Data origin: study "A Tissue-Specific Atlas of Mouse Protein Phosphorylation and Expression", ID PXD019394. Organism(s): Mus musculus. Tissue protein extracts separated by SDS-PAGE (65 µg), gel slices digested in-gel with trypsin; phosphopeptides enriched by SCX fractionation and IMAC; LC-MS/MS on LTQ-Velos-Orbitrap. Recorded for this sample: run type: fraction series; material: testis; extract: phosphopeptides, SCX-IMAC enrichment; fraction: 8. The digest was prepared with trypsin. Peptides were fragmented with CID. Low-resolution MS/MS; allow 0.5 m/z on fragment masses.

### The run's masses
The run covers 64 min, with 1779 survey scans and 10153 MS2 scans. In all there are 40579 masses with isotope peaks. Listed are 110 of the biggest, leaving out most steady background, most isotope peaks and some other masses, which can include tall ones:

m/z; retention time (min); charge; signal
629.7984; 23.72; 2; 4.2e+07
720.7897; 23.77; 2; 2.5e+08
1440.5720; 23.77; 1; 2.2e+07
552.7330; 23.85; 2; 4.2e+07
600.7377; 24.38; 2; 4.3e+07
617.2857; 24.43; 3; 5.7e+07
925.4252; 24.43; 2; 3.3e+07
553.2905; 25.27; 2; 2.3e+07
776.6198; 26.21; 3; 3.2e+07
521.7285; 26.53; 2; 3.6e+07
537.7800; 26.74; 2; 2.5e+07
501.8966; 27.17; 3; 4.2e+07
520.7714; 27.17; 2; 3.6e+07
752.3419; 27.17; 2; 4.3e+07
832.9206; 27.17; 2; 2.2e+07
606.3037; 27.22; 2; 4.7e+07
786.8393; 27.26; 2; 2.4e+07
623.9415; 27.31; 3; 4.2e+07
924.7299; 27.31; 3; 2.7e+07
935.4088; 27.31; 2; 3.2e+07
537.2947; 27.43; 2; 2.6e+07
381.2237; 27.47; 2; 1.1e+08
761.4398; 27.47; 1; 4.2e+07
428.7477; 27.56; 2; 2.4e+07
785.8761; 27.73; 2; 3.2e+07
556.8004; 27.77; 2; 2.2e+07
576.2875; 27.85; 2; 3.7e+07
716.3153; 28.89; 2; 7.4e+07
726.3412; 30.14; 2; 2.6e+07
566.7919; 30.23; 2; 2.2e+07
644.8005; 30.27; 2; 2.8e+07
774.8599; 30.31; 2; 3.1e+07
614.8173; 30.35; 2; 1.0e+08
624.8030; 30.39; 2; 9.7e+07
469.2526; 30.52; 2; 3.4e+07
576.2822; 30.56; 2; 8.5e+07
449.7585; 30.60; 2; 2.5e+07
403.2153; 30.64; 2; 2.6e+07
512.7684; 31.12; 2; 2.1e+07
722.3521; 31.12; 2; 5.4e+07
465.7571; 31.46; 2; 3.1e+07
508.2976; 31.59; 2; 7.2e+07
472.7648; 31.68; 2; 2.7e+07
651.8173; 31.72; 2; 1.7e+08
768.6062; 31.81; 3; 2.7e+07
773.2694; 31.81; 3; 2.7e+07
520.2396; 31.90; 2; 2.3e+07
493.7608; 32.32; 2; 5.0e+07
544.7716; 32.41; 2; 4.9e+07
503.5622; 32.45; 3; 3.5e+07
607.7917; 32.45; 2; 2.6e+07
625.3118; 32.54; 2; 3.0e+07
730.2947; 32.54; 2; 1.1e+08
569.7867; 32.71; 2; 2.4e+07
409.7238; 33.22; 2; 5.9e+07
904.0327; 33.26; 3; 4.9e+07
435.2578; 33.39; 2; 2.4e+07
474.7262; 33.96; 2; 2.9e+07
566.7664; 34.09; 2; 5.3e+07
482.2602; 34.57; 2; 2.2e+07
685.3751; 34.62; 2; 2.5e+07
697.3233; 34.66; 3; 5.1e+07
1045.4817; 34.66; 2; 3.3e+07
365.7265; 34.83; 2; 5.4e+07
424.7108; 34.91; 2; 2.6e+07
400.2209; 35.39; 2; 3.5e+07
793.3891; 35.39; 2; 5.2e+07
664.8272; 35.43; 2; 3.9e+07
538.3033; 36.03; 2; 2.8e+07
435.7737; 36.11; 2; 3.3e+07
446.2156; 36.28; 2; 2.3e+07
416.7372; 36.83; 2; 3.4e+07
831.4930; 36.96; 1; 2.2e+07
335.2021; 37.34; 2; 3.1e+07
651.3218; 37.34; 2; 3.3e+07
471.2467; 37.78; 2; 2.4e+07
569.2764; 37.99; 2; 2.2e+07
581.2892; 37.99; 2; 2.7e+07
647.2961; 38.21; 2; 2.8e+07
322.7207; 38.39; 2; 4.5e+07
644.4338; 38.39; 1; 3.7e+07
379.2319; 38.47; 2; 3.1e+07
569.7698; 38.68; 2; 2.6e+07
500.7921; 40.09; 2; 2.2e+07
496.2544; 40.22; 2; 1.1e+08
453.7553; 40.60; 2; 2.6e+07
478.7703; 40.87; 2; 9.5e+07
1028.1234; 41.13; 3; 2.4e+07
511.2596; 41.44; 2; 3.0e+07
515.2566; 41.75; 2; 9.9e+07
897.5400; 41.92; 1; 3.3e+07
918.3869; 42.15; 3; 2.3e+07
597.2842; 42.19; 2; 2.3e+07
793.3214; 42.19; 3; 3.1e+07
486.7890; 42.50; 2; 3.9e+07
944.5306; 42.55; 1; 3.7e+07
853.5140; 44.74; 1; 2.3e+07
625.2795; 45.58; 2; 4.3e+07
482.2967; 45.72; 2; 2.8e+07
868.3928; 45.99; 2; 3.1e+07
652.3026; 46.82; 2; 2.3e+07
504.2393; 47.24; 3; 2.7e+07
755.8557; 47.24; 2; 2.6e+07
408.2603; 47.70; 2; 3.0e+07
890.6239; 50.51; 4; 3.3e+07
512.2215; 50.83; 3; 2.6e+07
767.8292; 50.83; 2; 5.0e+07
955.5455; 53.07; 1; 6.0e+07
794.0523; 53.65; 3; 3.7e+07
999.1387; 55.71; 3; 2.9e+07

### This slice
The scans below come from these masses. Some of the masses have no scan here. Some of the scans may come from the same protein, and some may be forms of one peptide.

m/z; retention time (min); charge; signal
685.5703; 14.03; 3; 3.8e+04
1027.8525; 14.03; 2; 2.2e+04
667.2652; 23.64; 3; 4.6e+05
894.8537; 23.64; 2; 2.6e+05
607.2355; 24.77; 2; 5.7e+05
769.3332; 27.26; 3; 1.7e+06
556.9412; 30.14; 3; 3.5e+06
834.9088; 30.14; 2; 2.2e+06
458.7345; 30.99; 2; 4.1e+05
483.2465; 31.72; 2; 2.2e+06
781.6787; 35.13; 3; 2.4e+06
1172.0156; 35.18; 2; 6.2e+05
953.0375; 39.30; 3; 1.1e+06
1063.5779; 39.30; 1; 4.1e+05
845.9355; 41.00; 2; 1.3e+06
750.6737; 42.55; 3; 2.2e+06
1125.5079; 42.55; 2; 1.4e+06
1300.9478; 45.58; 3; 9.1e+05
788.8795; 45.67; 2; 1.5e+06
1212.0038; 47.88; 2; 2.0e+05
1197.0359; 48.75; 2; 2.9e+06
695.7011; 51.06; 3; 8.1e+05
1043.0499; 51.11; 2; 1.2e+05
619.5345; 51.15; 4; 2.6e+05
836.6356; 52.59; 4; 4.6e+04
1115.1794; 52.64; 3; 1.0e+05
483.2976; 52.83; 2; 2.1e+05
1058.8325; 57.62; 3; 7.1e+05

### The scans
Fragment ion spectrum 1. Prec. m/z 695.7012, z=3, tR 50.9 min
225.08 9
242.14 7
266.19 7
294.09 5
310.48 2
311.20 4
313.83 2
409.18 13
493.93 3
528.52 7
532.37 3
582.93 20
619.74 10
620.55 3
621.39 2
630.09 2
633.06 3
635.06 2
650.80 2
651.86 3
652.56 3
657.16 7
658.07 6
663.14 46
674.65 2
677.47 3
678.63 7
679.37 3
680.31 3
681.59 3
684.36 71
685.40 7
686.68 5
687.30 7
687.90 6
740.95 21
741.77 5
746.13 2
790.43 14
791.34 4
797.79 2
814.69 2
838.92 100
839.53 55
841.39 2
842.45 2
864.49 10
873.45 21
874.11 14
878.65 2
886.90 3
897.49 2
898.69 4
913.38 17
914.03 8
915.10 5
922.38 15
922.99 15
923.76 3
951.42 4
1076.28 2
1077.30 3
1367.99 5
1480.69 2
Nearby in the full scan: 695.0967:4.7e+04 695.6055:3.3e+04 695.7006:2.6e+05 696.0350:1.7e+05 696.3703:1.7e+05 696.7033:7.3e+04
Labelled peaks: y15++ at 838.92, y12++ at 684.36, precursor-H3PO4+++ at 663.14, y13++ at 740.95, y16-H3PO4++ at 873.45, y16-H3PO4+++ at 582.93, y16-H2O++ at 913.38, y16++ at 922.38, y14++ at 790.43, b3+ at 409.18, b2-NH3+ at 225.08, b2+ at 242.14, b3-H3PO4+ at 311.20, y7+ at 898.69, b8-NH3+ at 897.49
Call: LQS[+79.9663]PVLPVDSANVPVKWR
Posterior probability: 0.99

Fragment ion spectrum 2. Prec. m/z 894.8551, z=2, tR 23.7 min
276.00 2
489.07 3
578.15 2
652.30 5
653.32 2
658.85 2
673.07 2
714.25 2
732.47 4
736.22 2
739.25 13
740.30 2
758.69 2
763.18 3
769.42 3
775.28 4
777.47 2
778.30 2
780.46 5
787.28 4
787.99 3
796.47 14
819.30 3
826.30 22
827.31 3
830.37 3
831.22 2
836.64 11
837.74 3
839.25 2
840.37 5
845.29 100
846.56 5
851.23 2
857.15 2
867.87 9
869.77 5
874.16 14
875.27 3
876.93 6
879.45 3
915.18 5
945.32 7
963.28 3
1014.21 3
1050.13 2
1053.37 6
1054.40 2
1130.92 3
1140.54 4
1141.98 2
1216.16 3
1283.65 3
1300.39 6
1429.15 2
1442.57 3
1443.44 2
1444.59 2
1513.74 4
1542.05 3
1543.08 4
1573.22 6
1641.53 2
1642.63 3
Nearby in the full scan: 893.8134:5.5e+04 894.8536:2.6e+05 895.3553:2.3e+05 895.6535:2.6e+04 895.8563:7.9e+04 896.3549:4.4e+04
Labelled peaks: y7+ at 826.30, b9-H2O+ at 874.16, y6+ at 739.25, b10-H2O+ at 945.32, y10+ at 1053.37, y12+ at 1300.39, y5+ at 652.30, y11+ at 1140.54, y15++ at 787.28, b8-H2O+ at 775.28, y8-H2O+ at 879.45, y7+ isotope at 827.31, b5+ at 489.07, b10+ at 963.28, b16+ at 1642.63, y6+ isotope at 740.30, y10+ isotope at 1054.40, y5+ isotope at 653.32, b7+ at 736.22, y2+ at 276.00
Call: SQGSEC[+57.0215]SGVASSTC[+57.0215]DEK
Posterior probability: 0.99

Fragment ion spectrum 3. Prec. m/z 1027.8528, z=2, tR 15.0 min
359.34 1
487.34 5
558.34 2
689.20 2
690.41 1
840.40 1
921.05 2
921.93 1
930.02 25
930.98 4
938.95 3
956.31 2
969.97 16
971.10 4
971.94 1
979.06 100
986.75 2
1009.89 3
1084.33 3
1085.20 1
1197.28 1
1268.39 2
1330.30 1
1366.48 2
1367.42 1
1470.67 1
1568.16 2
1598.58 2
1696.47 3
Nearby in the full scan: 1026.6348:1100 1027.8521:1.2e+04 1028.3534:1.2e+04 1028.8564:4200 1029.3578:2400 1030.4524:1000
Labelled peaks: precursor-H3PO4++ at 979.06, y4+ at 487.34, b9+ at 1084.33, b14+ at 1696.47, y6+ at 689.20, b11-H3PO4+ at 1268.39, b11+ at 1366.48, b14-H3PO4+ at 1598.58, b11+ isotope at 1367.42, b13-H3PO4+ at 1470.67, b9+ isotope at 1085.20
Call: SGRQES[+79.9663]DEDS[+79.9663]DSDQPSR
Posterior probability: 0.75
Could also be: S[+79.9663]GRQESDEDS[+79.9663]DSDQPSR (0.20)

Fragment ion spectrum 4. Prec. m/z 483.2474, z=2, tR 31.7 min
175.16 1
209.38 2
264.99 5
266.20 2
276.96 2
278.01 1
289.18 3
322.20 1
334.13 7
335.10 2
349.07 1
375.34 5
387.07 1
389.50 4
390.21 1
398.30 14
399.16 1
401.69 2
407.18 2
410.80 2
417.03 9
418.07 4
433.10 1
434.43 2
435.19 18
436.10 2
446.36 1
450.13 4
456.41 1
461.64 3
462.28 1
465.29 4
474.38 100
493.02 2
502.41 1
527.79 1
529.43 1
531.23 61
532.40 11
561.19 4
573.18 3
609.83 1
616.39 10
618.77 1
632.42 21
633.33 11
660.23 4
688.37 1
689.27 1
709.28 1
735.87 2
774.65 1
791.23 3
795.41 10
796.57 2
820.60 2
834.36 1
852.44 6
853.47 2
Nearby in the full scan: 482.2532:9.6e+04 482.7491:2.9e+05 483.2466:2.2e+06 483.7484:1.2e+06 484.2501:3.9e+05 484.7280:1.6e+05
Labelled peaks: precursor-H2O++ at 474.38, y4+ at 531.23, y5+ at 632.42, b4+ at 435.19, y6++ at 398.30, y5+ isotope at 633.33, y4+ isotope at 532.40, y6+ at 795.41, y3-NH3+ or b4-H2O+ at 417.03, b3+ at 334.13, y7+ at 852.44, b7+ at 791.23, y6+ isotope at 796.57, a4+ at 407.18, y7+ isotope at 853.47, b4+ isotope at 436.10
Call: LGYTPVC[+57.0215]R
Posterior probability: 0.99

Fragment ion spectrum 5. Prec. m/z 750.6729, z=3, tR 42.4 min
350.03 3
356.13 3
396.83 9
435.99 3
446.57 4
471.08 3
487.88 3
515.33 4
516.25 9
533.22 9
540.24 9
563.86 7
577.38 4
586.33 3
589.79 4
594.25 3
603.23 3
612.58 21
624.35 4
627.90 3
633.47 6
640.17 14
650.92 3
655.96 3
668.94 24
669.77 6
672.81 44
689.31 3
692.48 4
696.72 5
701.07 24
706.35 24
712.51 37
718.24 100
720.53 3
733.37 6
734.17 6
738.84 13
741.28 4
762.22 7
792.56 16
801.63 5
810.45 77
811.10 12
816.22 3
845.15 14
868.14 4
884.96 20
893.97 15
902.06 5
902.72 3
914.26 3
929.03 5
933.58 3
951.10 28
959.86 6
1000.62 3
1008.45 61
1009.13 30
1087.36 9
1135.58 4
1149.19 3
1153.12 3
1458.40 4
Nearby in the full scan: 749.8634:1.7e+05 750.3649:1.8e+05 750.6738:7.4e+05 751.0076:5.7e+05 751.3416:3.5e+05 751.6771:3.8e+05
Labelled peaks: precursor-H3PO4+++ at 718.24, y16++ at 810.45, y19++ at 1008.45, y19+++ at 672.81, y18++ at 951.10, y13++ at 668.94, y12++ at 612.58, y17-H2O++ at 884.96, y7+ at 792.56, y17++ at 893.97, y19-H3PO4+++ at 640.17, y17-H3PO4++ at 845.15, b5-H3PO4+ at 533.22, y10++ at 540.24, y7++ at 396.83, y14++ at 733.37, y18-H3PO4++ at 902.06, b14+ at 1458.40, b13-H3PO4++ at 624.35, b3+ at 350.03, b11++ at 586.33, y5+ at 594.25, b8-H3PO4+ at 816.22, b8+ at 914.26
Call: SFDNS[+79.9663]PGELGSSSLPTAGYKR
Posterior probability: 0.99

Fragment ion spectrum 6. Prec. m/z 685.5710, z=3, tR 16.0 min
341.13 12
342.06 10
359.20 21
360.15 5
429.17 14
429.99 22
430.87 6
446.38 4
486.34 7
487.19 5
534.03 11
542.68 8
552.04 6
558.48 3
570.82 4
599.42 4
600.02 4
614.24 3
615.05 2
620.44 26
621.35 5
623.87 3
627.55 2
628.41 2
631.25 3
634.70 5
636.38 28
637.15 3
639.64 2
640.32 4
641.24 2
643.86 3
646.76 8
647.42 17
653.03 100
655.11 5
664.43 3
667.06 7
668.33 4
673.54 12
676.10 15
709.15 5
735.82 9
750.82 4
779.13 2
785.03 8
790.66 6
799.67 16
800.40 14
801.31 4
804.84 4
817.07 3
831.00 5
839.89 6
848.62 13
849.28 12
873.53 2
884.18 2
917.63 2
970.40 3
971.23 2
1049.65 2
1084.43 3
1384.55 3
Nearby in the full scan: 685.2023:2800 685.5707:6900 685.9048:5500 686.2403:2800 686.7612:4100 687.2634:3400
Labelled peaks: precursor-H3PO4+++ at 653.03, y3+ at 359.20, b14-H3PO4++ at 799.67, b4+ at 429.17, b15-H3PO4++ or b14++ at 848.62, y3-H2O+ at 341.13, b9-H2O++ or b9-NH3++ at 534.03, b13-H3PO4++ at 735.82, b13++ at 785.03, b9++ at 542.68, y8++ at 486.34, b11-H3PO4++ at 634.70, y3+ isotope at 360.15, b9+ at 1084.43
Call: SGRQES[+79.9663]DEDS[+79.9663]DSDQPSR
Posterior probability: 0.30
Could also be: SGRQES[+79.9663]DEDSDS[+79.9663]DQPSR (0.30); S[+79.9663]GRQESDEDS[+79.9663]DSDQPSR (0.20); S[+79.9663]GRQESDEDSDS[+79.9663]DQPSR (0.15)

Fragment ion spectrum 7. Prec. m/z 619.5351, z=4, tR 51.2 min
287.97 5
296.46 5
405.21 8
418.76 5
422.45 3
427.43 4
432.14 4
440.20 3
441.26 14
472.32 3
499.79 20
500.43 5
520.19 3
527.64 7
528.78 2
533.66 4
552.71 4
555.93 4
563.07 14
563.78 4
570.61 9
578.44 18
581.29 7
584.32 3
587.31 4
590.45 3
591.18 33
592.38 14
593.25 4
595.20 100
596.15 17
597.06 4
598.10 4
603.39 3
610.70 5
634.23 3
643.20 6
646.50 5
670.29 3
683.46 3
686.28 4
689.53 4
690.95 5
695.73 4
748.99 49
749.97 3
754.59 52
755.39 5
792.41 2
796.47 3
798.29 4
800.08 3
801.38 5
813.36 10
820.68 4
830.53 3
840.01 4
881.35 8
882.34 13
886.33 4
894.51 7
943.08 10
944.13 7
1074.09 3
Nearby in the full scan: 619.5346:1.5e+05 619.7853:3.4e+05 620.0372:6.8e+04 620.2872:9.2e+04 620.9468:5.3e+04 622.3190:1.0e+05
Labelled peaks: precursor-H3PO4++++ at 595.20, y17+++ at 754.59, y12++ at 748.99, y4+ at 591.18, y12+++ at 499.79, y9++ at 578.44, b7-H3PO4++ at 441.26, y4+ isotope at 592.38, b15++ at 943.08, b7-H3PO4+ at 881.35, y3+ at 405.21, y6+ at 801.38, b6+ at 798.29, b4-H3PO4+ at 440.20, b4-H2O+ at 520.19
Call: TIRS[+79.9663]PYT[+79.9663]PDEPKEPIWVMR
Posterior probability: 0.80
Could also be: T[+79.9663]IRSPYT[+79.9663]PDEPKEPIWVMR (0.15)

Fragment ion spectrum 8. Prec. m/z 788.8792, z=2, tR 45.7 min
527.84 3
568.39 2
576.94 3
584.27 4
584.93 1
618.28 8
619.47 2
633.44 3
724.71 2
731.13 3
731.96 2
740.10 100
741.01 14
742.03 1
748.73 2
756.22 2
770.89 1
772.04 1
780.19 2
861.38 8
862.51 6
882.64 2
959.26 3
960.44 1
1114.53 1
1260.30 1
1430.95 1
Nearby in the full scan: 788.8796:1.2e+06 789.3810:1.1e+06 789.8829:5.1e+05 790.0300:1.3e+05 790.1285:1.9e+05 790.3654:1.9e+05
Labelled peaks: precursor-H3PO4++ at 740.10, b8-H3PO4+ at 861.38, y6+ at 618.28, b8-H3PO4+ isotope at 862.51, y11-H3PO4++ at 584.27, y10++ at 576.94, y11++ at 633.44, y10-H3PO4++ at 527.84, b8+ at 959.26, y6+ isotope at 619.47, b8+ isotope at 960.44
Call: [-17.0265]-QAELPNRS[+79.9663]PGFGIK
Posterior probability: 0.90

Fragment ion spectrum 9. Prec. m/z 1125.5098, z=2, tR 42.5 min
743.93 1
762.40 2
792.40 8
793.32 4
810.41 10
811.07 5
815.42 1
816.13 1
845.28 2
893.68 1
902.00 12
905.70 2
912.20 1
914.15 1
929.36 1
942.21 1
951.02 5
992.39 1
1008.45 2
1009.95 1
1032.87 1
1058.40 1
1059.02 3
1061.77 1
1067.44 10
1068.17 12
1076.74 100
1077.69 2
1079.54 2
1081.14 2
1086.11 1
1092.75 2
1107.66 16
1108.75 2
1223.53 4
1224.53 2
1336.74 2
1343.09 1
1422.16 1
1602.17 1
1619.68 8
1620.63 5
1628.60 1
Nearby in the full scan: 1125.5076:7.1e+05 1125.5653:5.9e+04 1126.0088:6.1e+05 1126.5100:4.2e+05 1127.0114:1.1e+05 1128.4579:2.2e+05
The same neutral mass as scan 5, at another charge and at about the same time. Shared peaks include scan 5's y7+, y16++ and y18++.
Labelled peaks: precursor-H3PO4++ at 1076.74, y18-H3PO4++ at 902.00, y16++ at 810.41, b10-NH3+ at 1067.44, y7+ at 792.40, y16+ at 1619.68, y18++ at 951.02, y16+ isotope at 1620.63, y7+ isotope at 793.32, y12+ at 1223.53, y10+ at 1079.54, y8+ at 905.70, y13+ at 1336.74, y12+ isotope at 1224.53, b9-H3PO4+ at 929.36
Call: SFDNS[+79.9663]PGELGSSSLPTAGYKR
Posterior probability: 0.99

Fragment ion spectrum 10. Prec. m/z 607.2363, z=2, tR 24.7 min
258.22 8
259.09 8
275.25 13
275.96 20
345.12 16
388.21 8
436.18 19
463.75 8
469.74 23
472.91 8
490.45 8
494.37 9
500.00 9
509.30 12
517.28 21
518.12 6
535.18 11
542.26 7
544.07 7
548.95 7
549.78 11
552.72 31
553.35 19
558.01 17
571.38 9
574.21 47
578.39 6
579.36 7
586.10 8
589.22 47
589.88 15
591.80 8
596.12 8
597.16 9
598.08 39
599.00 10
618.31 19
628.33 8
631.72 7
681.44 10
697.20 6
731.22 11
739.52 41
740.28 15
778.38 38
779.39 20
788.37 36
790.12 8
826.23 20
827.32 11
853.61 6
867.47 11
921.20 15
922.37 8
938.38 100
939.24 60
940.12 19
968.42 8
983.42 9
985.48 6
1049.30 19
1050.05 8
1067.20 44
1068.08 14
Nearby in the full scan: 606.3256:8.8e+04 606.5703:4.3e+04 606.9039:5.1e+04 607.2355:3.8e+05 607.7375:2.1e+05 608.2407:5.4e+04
Labelled peaks: y7+ at 938.38, b8+ at 1067.20, precursor-H2O++ at 598.08, y6+ at 778.38, y7++ at 469.74, y4+ at 517.28, b2+ at 275.96, b6+ at 826.23, y6+ isotope at 779.39, y5+ at 618.31, b3+ at 436.18, b8-H2O+ at 1049.30, b7-H2O+ at 921.20, b8+ isotope at 1068.08, y2+ at 275.25, b6+ isotope at 827.32, y8++ at 549.78, y3+ at 388.21, b7-H2O+ isotope at 922.37, b4+ at 596.12, y4+ isotope at 518.12, b5+ at 697.20
Call: DC[+57.0215]C[+57.0215]C[+57.0215]TELQK
Posterior probability: 0.99

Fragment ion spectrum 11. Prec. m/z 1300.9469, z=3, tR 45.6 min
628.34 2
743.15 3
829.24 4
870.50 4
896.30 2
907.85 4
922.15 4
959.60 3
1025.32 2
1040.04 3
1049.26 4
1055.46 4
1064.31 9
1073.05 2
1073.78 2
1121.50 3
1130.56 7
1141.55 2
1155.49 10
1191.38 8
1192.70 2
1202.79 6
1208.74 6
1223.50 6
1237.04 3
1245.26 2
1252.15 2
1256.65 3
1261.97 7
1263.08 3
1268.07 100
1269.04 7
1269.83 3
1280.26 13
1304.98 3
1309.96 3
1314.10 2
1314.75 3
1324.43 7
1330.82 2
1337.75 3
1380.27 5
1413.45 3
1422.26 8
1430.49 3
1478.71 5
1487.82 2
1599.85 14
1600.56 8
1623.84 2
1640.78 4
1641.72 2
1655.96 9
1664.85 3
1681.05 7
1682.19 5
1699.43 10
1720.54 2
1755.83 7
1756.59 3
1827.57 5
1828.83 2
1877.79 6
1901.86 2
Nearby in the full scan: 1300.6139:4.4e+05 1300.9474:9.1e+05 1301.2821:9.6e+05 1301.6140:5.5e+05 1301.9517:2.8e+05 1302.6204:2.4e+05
Labelled peaks: precursor-H3PO4+++ at 1268.07, y30++ at 1599.85, y24++ at 1280.26, y11+ at 1155.49, y32-H3PO4++ at 1699.43, y20-H2O++ or y20-NH3++ at 1064.31, y31-H2O++ at 1655.96, y21++ at 1130.56, b15+ at 1755.83, b31-H3PO4++ at 1681.05, y26++ at 1380.27, b14+ at 1640.78, y31++ at 1664.85, b12-H3PO4+ at 1314.75, y9+ at 959.60, b14-NH3+ at 1623.84, b9+ at 1141.55, b14+ isotope at 1641.72
Call: LYKS[+79.9663]EPELTTVAEVDESNGEEKSEPVSETEAPVVK with an M+1 precursor
Posterior probability: 0.90

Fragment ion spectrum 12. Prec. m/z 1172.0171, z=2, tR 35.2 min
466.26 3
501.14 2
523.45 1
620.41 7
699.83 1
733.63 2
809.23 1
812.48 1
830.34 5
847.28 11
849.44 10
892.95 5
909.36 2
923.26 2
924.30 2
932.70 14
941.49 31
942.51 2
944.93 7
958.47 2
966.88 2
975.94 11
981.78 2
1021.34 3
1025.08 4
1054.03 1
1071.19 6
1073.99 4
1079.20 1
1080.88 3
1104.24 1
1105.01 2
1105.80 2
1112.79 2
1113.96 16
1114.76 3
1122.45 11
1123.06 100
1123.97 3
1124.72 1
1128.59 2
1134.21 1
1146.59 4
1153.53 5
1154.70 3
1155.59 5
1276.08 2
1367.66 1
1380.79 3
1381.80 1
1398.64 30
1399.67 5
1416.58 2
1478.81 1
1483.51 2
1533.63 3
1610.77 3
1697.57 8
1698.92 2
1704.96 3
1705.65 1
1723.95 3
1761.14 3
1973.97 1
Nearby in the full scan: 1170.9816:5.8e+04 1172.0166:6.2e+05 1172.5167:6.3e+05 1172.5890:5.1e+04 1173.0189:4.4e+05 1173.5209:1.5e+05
Labelled peaks: precursor-H3PO4++ at 1123.06, y18++ at 941.49, y13+ at 1398.64, y18-H2O++ at 932.70, b8-H3PO4+ at 847.28, y19-H3PO4++ at 975.94, y16++ at 849.44, y16+ at 1697.57, y5+ at 620.41, a10+ at 1071.19, y10-H2O+ at 1155.59, y13+ isotope at 1399.67, y17++ at 892.95, y19++ at 1025.08, y13-H2O+ at 1380.79, b15+ at 1610.77, y8+ at 958.47, y13-H2O+ isotope at 1381.80
Call: MYS[+79.9663]PSPSDGPASQQPLPNHPR
Posterior probability: 0.90
Could also be: MYSPS[+79.9663]PSDGPASQQPLPNHPR (0.10)

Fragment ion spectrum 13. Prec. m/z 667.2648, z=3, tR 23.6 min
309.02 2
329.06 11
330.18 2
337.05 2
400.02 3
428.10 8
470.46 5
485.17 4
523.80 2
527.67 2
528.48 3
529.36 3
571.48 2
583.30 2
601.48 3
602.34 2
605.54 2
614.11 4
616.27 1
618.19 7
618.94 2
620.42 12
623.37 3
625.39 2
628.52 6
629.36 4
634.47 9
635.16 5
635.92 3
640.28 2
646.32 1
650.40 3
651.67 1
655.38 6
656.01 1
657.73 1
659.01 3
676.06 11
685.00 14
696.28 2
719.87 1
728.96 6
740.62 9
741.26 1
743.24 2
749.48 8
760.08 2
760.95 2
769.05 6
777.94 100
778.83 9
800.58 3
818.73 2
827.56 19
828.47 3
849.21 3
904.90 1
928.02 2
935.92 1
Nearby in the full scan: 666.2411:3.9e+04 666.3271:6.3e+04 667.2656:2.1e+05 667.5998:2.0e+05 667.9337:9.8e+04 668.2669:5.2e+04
Labelled peaks: y13++ at 777.94, y14++ at 827.56, y11++ at 685.00, y10++ at 620.42, b3-H2O+ at 329.06, y11-H2O++ at 676.06, y12-H2O++ or y12-NH3++ at 740.62, b4-H2O+ at 428.10, y12++ at 749.48, y13-H3PO4++ at 728.96, b5-H2O+ at 485.17, b15++ at 849.21, b15-H3PO4++ at 800.58, y10-H3PO4++ at 571.48, b7-H2O+ at 743.24
Call: EGC[+57.0215]VGEEGQDSRS[+79.9663]PEQR
Posterior probability: 0.75
Could also be: EGC[+57.0215]VGEEGQDS[+79.9663]RSPEQR (0.25)

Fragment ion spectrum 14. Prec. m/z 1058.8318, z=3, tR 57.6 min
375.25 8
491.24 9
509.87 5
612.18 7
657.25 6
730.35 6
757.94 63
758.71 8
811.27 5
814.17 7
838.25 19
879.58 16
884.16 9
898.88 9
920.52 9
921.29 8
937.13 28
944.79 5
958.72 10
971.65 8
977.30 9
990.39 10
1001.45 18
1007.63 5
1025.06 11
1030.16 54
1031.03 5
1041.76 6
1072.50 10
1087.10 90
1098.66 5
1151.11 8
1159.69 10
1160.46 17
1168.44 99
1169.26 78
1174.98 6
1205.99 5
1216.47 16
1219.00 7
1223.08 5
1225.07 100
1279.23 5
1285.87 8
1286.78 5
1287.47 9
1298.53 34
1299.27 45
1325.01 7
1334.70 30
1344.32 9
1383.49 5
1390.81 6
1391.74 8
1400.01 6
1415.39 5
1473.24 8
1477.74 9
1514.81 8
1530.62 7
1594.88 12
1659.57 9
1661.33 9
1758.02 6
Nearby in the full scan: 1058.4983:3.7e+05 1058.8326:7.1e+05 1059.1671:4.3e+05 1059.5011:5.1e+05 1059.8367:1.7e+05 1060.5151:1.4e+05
Labelled peaks: y20++ at 1225.07, y19++ at 1168.44, y18++ at 1087.10, y13++ at 757.94, y17++ at 1030.16, y21++ at 1298.53, y16++ at 937.13, b7+ at 838.25, b8+ at 1001.45, y10+ at 1160.46, y15++ at 879.58, y20-NH3++ or y20-H2O++ at 1216.47, y19-H2O++ at 1159.69, b13+ at 1659.57, y13+ at 1514.81, y3+ at 375.25, y24++ at 1473.24, y22-H2O++ at 1325.01, y6+ at 730.35, b23++ at 1400.01, b16++ at 1007.63
Call: LDDYAFLYNWDNEPKEDTTLQNLPMK with an M+1 precursor
Posterior probability: 0.99

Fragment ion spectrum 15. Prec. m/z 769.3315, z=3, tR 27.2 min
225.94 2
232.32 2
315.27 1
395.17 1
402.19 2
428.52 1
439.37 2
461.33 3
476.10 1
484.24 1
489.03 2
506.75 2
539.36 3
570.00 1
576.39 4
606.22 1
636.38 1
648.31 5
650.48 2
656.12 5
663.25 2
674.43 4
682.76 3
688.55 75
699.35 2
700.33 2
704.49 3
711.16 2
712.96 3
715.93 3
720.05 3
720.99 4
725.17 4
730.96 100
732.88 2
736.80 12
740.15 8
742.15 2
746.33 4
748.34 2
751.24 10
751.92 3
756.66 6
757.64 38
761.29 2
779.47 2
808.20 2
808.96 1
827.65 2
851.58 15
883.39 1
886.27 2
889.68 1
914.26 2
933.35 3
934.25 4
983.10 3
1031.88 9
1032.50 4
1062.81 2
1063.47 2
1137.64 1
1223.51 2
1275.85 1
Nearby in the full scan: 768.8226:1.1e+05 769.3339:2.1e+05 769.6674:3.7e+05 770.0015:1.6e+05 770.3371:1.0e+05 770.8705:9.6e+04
Labelled peaks: y19+++ or b19+++ at 688.55, y16++ at 851.58, precursor-H3PO4+++ at 736.80, b19++ or y19++ at 1031.88, b13++ at 740.15, b13-H3PO4+++ at 461.33, y10++ at 506.75, y4+ at 402.19
Call: ENPPS[+79.9663]PHS[+79.9663]NSSGKQPLSGTPK
Posterior probability: 0.35
Could also be: ENPPS[+79.9663]PHSNSS[+79.9663]GKQPLSGTPK (0.25); ENPPS[+79.9663]PHSNS[+79.9663]SGKQPLSGTPK (0.25)

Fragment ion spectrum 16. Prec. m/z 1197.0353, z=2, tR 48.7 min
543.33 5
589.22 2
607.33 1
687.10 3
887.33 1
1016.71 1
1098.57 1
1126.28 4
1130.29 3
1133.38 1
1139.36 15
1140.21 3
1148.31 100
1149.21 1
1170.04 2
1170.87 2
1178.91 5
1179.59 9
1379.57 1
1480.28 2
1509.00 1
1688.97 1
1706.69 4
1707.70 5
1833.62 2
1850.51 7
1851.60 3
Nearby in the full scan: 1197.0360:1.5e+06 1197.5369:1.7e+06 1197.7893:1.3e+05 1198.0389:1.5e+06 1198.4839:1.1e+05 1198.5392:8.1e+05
Labelled peaks: precursor-H3PO4++ at 1148.31, b15+ at 1850.51, y5+ at 543.33, y15+ at 1706.69, b15+ isotope at 1851.60, b5+ at 687.10, b15-NH3+ at 1833.62, b5-H3PO4+ at 589.22, y8+ at 887.33
Call: TRS[+79.9663]FDNLTTTC[+57.0215]ENMVPLASR
Posterior probability: 0.30
Could also be: TRSFDNLTT[+79.9663]TC[+57.0215]ENMVPLASR (0.15); T[+79.9663]RSFDNLTTTC[+57.0215]ENMVPLASR (0.15); TRSFDNLT[+79.9663]TTC[+57.0215]ENMVPLASR (0.15)

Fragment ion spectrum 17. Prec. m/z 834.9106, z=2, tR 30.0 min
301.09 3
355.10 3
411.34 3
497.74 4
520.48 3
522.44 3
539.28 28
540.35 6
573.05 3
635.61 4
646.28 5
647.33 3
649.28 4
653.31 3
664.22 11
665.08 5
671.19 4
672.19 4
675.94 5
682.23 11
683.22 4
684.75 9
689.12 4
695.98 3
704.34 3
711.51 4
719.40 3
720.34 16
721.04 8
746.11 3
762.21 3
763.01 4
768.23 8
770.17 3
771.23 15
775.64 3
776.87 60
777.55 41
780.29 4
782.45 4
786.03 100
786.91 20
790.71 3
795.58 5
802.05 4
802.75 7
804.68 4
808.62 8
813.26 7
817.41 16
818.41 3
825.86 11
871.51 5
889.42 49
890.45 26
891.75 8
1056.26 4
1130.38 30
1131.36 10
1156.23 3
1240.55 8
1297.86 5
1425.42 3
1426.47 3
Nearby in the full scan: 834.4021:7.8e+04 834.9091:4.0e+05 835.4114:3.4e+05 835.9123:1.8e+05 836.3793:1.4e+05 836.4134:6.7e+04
Labelled peaks: precursor-H3PO4++ at 786.03, y8+ at 889.42, b11+ at 1130.38, y5+ at 539.28, y8+ isotope at 890.45, y14++ at 720.34, b8-H3PO4+ at 682.23, precursor-H2O++ at 825.86, b14-H3PO4++ at 664.22, b11+ isotope at 1131.36, y13++ at 684.75, y11+ at 1240.55, y5+ isotope at 540.35, y8-H2O+ at 871.51, y12++ at 649.28, b8+ at 780.29, b8-H3PO4+ isotope at 683.22, b4-NH3+ at 355.10, b3+ at 301.09, b8-H2O+ at 762.21, b14+ at 1425.42
Call: TQAAGPSS[+79.9663]PPRPPTPK
Posterior probability: 0.95

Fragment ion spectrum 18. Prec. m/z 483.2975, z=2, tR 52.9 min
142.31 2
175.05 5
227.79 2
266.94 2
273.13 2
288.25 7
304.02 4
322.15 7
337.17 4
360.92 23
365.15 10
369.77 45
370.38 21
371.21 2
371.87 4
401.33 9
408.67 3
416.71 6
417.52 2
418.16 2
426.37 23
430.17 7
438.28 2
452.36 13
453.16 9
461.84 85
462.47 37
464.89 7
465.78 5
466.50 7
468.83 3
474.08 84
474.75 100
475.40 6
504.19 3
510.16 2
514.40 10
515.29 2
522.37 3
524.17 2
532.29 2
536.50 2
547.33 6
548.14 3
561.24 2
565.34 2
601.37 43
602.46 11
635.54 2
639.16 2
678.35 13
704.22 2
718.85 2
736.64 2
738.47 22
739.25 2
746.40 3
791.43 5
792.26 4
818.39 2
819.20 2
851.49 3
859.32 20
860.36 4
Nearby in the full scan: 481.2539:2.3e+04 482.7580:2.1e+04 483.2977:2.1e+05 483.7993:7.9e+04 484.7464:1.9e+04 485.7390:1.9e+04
Labelled peaks: precursor-H2O++ at 474.75, y6++ at 369.77, y5+ at 601.37, y6-H2O++ at 360.92, y7++ at 426.37, y6+ at 738.47, b4+ at 452.36, b6+ at 678.35, y5+ isotope at 602.46, y4+ at 514.40, b3+ at 365.15, y3+ at 401.33, y2+ at 288.25, b5-H2O+ at 547.33, y1+ at 175.05, b7+ at 791.43, a3+ at 337.17, y7+ at 851.49, b5-H2O+ isotope at 548.14, b5+ at 565.34, y4+ isotope at 515.29
Call: [+43.0058]-ALHSLLLR
Posterior probability: 0.85

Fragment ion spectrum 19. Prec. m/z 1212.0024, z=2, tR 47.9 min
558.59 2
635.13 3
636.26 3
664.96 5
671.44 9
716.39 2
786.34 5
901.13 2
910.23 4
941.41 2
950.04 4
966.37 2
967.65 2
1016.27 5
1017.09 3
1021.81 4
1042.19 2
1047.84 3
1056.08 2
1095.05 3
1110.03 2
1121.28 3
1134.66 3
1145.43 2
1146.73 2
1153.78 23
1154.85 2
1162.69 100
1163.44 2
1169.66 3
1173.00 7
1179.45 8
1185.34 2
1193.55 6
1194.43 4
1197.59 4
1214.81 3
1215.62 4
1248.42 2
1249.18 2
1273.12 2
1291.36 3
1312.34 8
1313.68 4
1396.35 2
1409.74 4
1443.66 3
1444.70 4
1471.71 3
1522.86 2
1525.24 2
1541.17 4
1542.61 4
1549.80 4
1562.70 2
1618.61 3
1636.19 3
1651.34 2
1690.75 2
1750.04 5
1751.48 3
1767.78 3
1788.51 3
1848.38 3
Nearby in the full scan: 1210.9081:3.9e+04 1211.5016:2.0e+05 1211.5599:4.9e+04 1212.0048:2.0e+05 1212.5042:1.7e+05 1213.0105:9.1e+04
Labelled peaks: precursor-H3PO4++ at 1162.69, y6+ at 671.44, y10-H2O+ at 1179.45, y11+ at 1312.34, y7+ at 786.34, y14-H3PO4+ at 1542.61, b6+ at 635.13, b15+ at 1751.48, y13-H3PO4+ at 1443.66, b14+ at 1636.19
Call: GGEFDEFVNDDT[+79.9663]DDDLPVSKK with an M+1 precursor
Posterior probability: 0.80
Could also be: GGEFDEFVN[+0.9840]DDT[+79.9663]DDDLPVSKK (0.20)

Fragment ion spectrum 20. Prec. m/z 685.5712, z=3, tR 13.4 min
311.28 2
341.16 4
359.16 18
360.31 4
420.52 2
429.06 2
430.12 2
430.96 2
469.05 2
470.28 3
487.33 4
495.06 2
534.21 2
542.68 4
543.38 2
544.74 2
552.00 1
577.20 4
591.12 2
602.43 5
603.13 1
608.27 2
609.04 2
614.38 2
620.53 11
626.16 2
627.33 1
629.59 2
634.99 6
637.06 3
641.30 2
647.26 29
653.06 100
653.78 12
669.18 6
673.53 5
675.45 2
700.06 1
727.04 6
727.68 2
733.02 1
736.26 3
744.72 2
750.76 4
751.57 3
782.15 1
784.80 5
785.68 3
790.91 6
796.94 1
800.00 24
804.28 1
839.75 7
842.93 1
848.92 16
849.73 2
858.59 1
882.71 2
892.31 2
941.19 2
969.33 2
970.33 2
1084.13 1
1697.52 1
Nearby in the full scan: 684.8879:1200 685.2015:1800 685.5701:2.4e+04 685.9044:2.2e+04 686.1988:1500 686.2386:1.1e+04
Labelled peaks: precursor-H3PO4+++ at 653.06, b14-H3PO4++ at 800.00, y3+ at 359.16, b14++ at 848.92, b11-H3PO4++ at 634.99, y5+ at 602.43, b13++ at 784.80, b10-H3PO4++ at 577.20, b9++ at 542.68, y4+ at 487.33, y3-H2O+ at 341.16, y3+ isotope at 360.31, y4-NH3+ at 470.28, b10++ at 626.16, b16++ at 941.19, b8+ at 969.33
Call: SGRQES[+79.9663]DEDS[+79.9663]DSDQPSR
Posterior probability: 0.85
Could also be: S[+79.9663]GRQESDEDS[+79.9663]DSDQPSR (0.15)

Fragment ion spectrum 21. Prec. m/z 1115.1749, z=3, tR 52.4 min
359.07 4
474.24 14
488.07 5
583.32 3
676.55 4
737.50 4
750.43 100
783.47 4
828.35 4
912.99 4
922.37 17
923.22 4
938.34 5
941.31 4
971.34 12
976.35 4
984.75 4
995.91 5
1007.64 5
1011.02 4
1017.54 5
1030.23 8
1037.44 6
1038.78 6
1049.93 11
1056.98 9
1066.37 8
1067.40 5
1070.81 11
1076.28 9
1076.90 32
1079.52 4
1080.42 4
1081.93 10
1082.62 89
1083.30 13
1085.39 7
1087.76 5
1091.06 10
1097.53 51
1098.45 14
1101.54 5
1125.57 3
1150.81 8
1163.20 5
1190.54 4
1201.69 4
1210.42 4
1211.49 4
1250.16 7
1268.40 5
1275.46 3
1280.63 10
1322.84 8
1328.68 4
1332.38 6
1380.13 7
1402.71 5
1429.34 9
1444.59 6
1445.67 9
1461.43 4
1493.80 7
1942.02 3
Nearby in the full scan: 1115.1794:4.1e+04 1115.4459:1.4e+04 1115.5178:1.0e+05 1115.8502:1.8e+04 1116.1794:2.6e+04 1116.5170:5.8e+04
Labelled peaks: precursor-H3PO4+++ at 1082.62, b20++ at 1097.53, y8+ at 922.37, y18++ at 971.34, y26++ at 1445.67, y29-H2O+++ at 1076.28, y10+ at 1150.81, b26-H3PO4++ at 1380.13, y9+ at 1037.44, y24++ at 1332.38, y23++ at 1268.40, y4+ at 488.07, b12+ at 1402.71, y20-H2O++ at 1101.54, y17-H2O++ at 912.99, b24++ at 1328.68, y8+ isotope at 923.22, y3+ at 359.07, b18++ at 976.35, y18+ at 1942.02
Call: VMGS[+79.9663]PEKSDIYDVGAGQHLELDYASLEPSR
Posterior probability: 0.90

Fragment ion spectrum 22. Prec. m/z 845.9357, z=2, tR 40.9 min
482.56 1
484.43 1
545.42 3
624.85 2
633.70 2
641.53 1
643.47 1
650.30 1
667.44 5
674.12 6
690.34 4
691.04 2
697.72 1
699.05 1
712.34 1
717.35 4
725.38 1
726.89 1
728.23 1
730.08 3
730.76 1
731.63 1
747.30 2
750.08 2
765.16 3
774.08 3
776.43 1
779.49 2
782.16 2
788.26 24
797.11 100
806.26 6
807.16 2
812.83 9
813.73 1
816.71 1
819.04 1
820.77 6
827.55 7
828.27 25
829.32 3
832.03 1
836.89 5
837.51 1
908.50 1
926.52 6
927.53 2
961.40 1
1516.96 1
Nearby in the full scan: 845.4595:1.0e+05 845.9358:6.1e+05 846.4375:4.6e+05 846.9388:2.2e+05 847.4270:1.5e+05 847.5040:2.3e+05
Labelled peaks: precursor-H3PO4++ at 797.11, y8+ at 926.52, precursor-H2O++ at 836.89, b7-H3PO4+ at 667.44, y12++ at 717.35, y6+ at 730.08, y13++ at 774.08, b7+ at 765.16, y8+ isotope at 927.53
Call: GSLSPRS[+79.9663]PVSNLQLR
Posterior probability: 0.65
Could also be: GSLS[+79.9663]PRSPVSNLQLR (0.30)

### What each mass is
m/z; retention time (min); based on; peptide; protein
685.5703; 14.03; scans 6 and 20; SGRQES[+79.9663]DEDS[+79.9663]DSDQPSR (site uncertain); Ctr9
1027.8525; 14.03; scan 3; SGRQES[+79.9663]DEDS[+79.9663]DSDQPSR (site uncertain); Ctr9
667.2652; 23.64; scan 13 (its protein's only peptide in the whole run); EGC[+57.0215]VGEEGQDSRS[+79.9663]PEQR (site uncertain); Cimip4 (rests on one peptide)
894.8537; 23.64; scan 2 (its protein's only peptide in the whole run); SQGSEC[+57.0215]SGVASSTC[+57.0215]DEK; Bub1 (rests on one peptide)
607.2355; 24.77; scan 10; DC[+57.0215]C[+57.0215]C[+57.0215]TELQK; Tdrd1
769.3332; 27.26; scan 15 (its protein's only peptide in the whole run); ENPPS[+79.9663]PHS[+79.9663]NSSGKQPLSGTPK (site uncertain); Sfr1 (rests on one peptide)
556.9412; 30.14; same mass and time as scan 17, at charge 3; TQAAGPSS[+79.9663]PPRPPTPK; Xrcc1
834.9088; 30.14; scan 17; TQAAGPSS[+79.9663]PPRPPTPK; Xrcc1
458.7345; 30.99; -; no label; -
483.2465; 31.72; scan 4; LGYTPVC[+57.0215]R; Pafah1b3
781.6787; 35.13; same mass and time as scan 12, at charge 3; MYS[+79.9663]PSPSDGPASQQPLPNHPR (site uncertain); Sec16a
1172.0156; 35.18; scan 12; MYS[+79.9663]PSPSDGPASQQPLPNHPR (site uncertain); Sec16a
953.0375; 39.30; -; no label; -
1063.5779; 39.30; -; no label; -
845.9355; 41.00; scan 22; GSLSPRS[+79.9663]PVSNLQLR (site uncertain); Mllt10
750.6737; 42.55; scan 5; SFDNS[+79.9663]PGELGSSSLPTAGYKR; Mllt10
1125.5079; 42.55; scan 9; SFDNS[+79.9663]PGELGSSSLPTAGYKR; Mllt10
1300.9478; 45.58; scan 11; LYKS[+79.9663]EPELTTVAEVDESNGEEKSEPVSETEAPVVK with an M+1 precursor; Plekha5
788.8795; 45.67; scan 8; [-17.0265]-QAELPNRS[+79.9663]PGFGIK; Prpf40b
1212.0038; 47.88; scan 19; GGEFDEFVNDDT[+79.9663]DDDLPVSKK with an M+1 precursor (uncertain); Ctr9
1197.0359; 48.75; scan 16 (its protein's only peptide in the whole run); TRS[+79.9663]FDNLTTTC[+57.0215]ENMVPLASR (only a guess); Mtmr3, if the peptide is right (rests on one peptide)
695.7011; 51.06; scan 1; LQS[+79.9663]PVLPVDSANVPVKWR; Kiaa1210
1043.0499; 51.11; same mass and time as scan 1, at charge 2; LQS[+79.9663]PVLPVDSANVPVKWR; Kiaa1210
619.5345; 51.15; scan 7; TIRS[+79.9663]PYT[+79.9663]PDEPKEPIWVMR (site uncertain); Apba1
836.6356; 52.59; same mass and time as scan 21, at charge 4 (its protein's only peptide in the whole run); VMGS[+79.9663]PEKSDIYDVGAGQHLELDYASLEPSR; Vps13c (rests on one peptide)
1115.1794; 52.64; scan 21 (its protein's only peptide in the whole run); VMGS[+79.9663]PEKSDIYDVGAGQHLELDYASLEPSR; Vps13c (rests on one peptide)
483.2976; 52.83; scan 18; [+43.0058]-ALHSLLLR; Pafah1b3
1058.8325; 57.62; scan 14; LDDYAFLYNWDNEPKEDTTLQNLPMK with an M+1 precursor; Kiaa1210

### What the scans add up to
- Scans 1 and 14: 2 peptides of Acrosomal protein KIAA1210 (Kiaa1210, E9Q0C6). These scans cover residues 1278-1303 and 1374-1391 of its 1637 residues.
- Scans 3, 6, 19 and 20: 2 peptides of RNA polymerase-associated protein CTR9 homolog (Ctr9, Q62018). These scans cover residues 914-934 and 1074-1090 of its 1173 residues.
- Scans 4 and 18: 2 peptides of Platelet-activating factor acetylhydrolase IB subunit alpha1 (Pafah1b3, Q61205). These scans cover residues 200-215 of its 232 residues.
- Scans 5, 9 and 22: 2 peptides of Protein AF-10 (Mllt10, O54826). These scans cover residues 432-452 and 685-699 of its 1068 residues.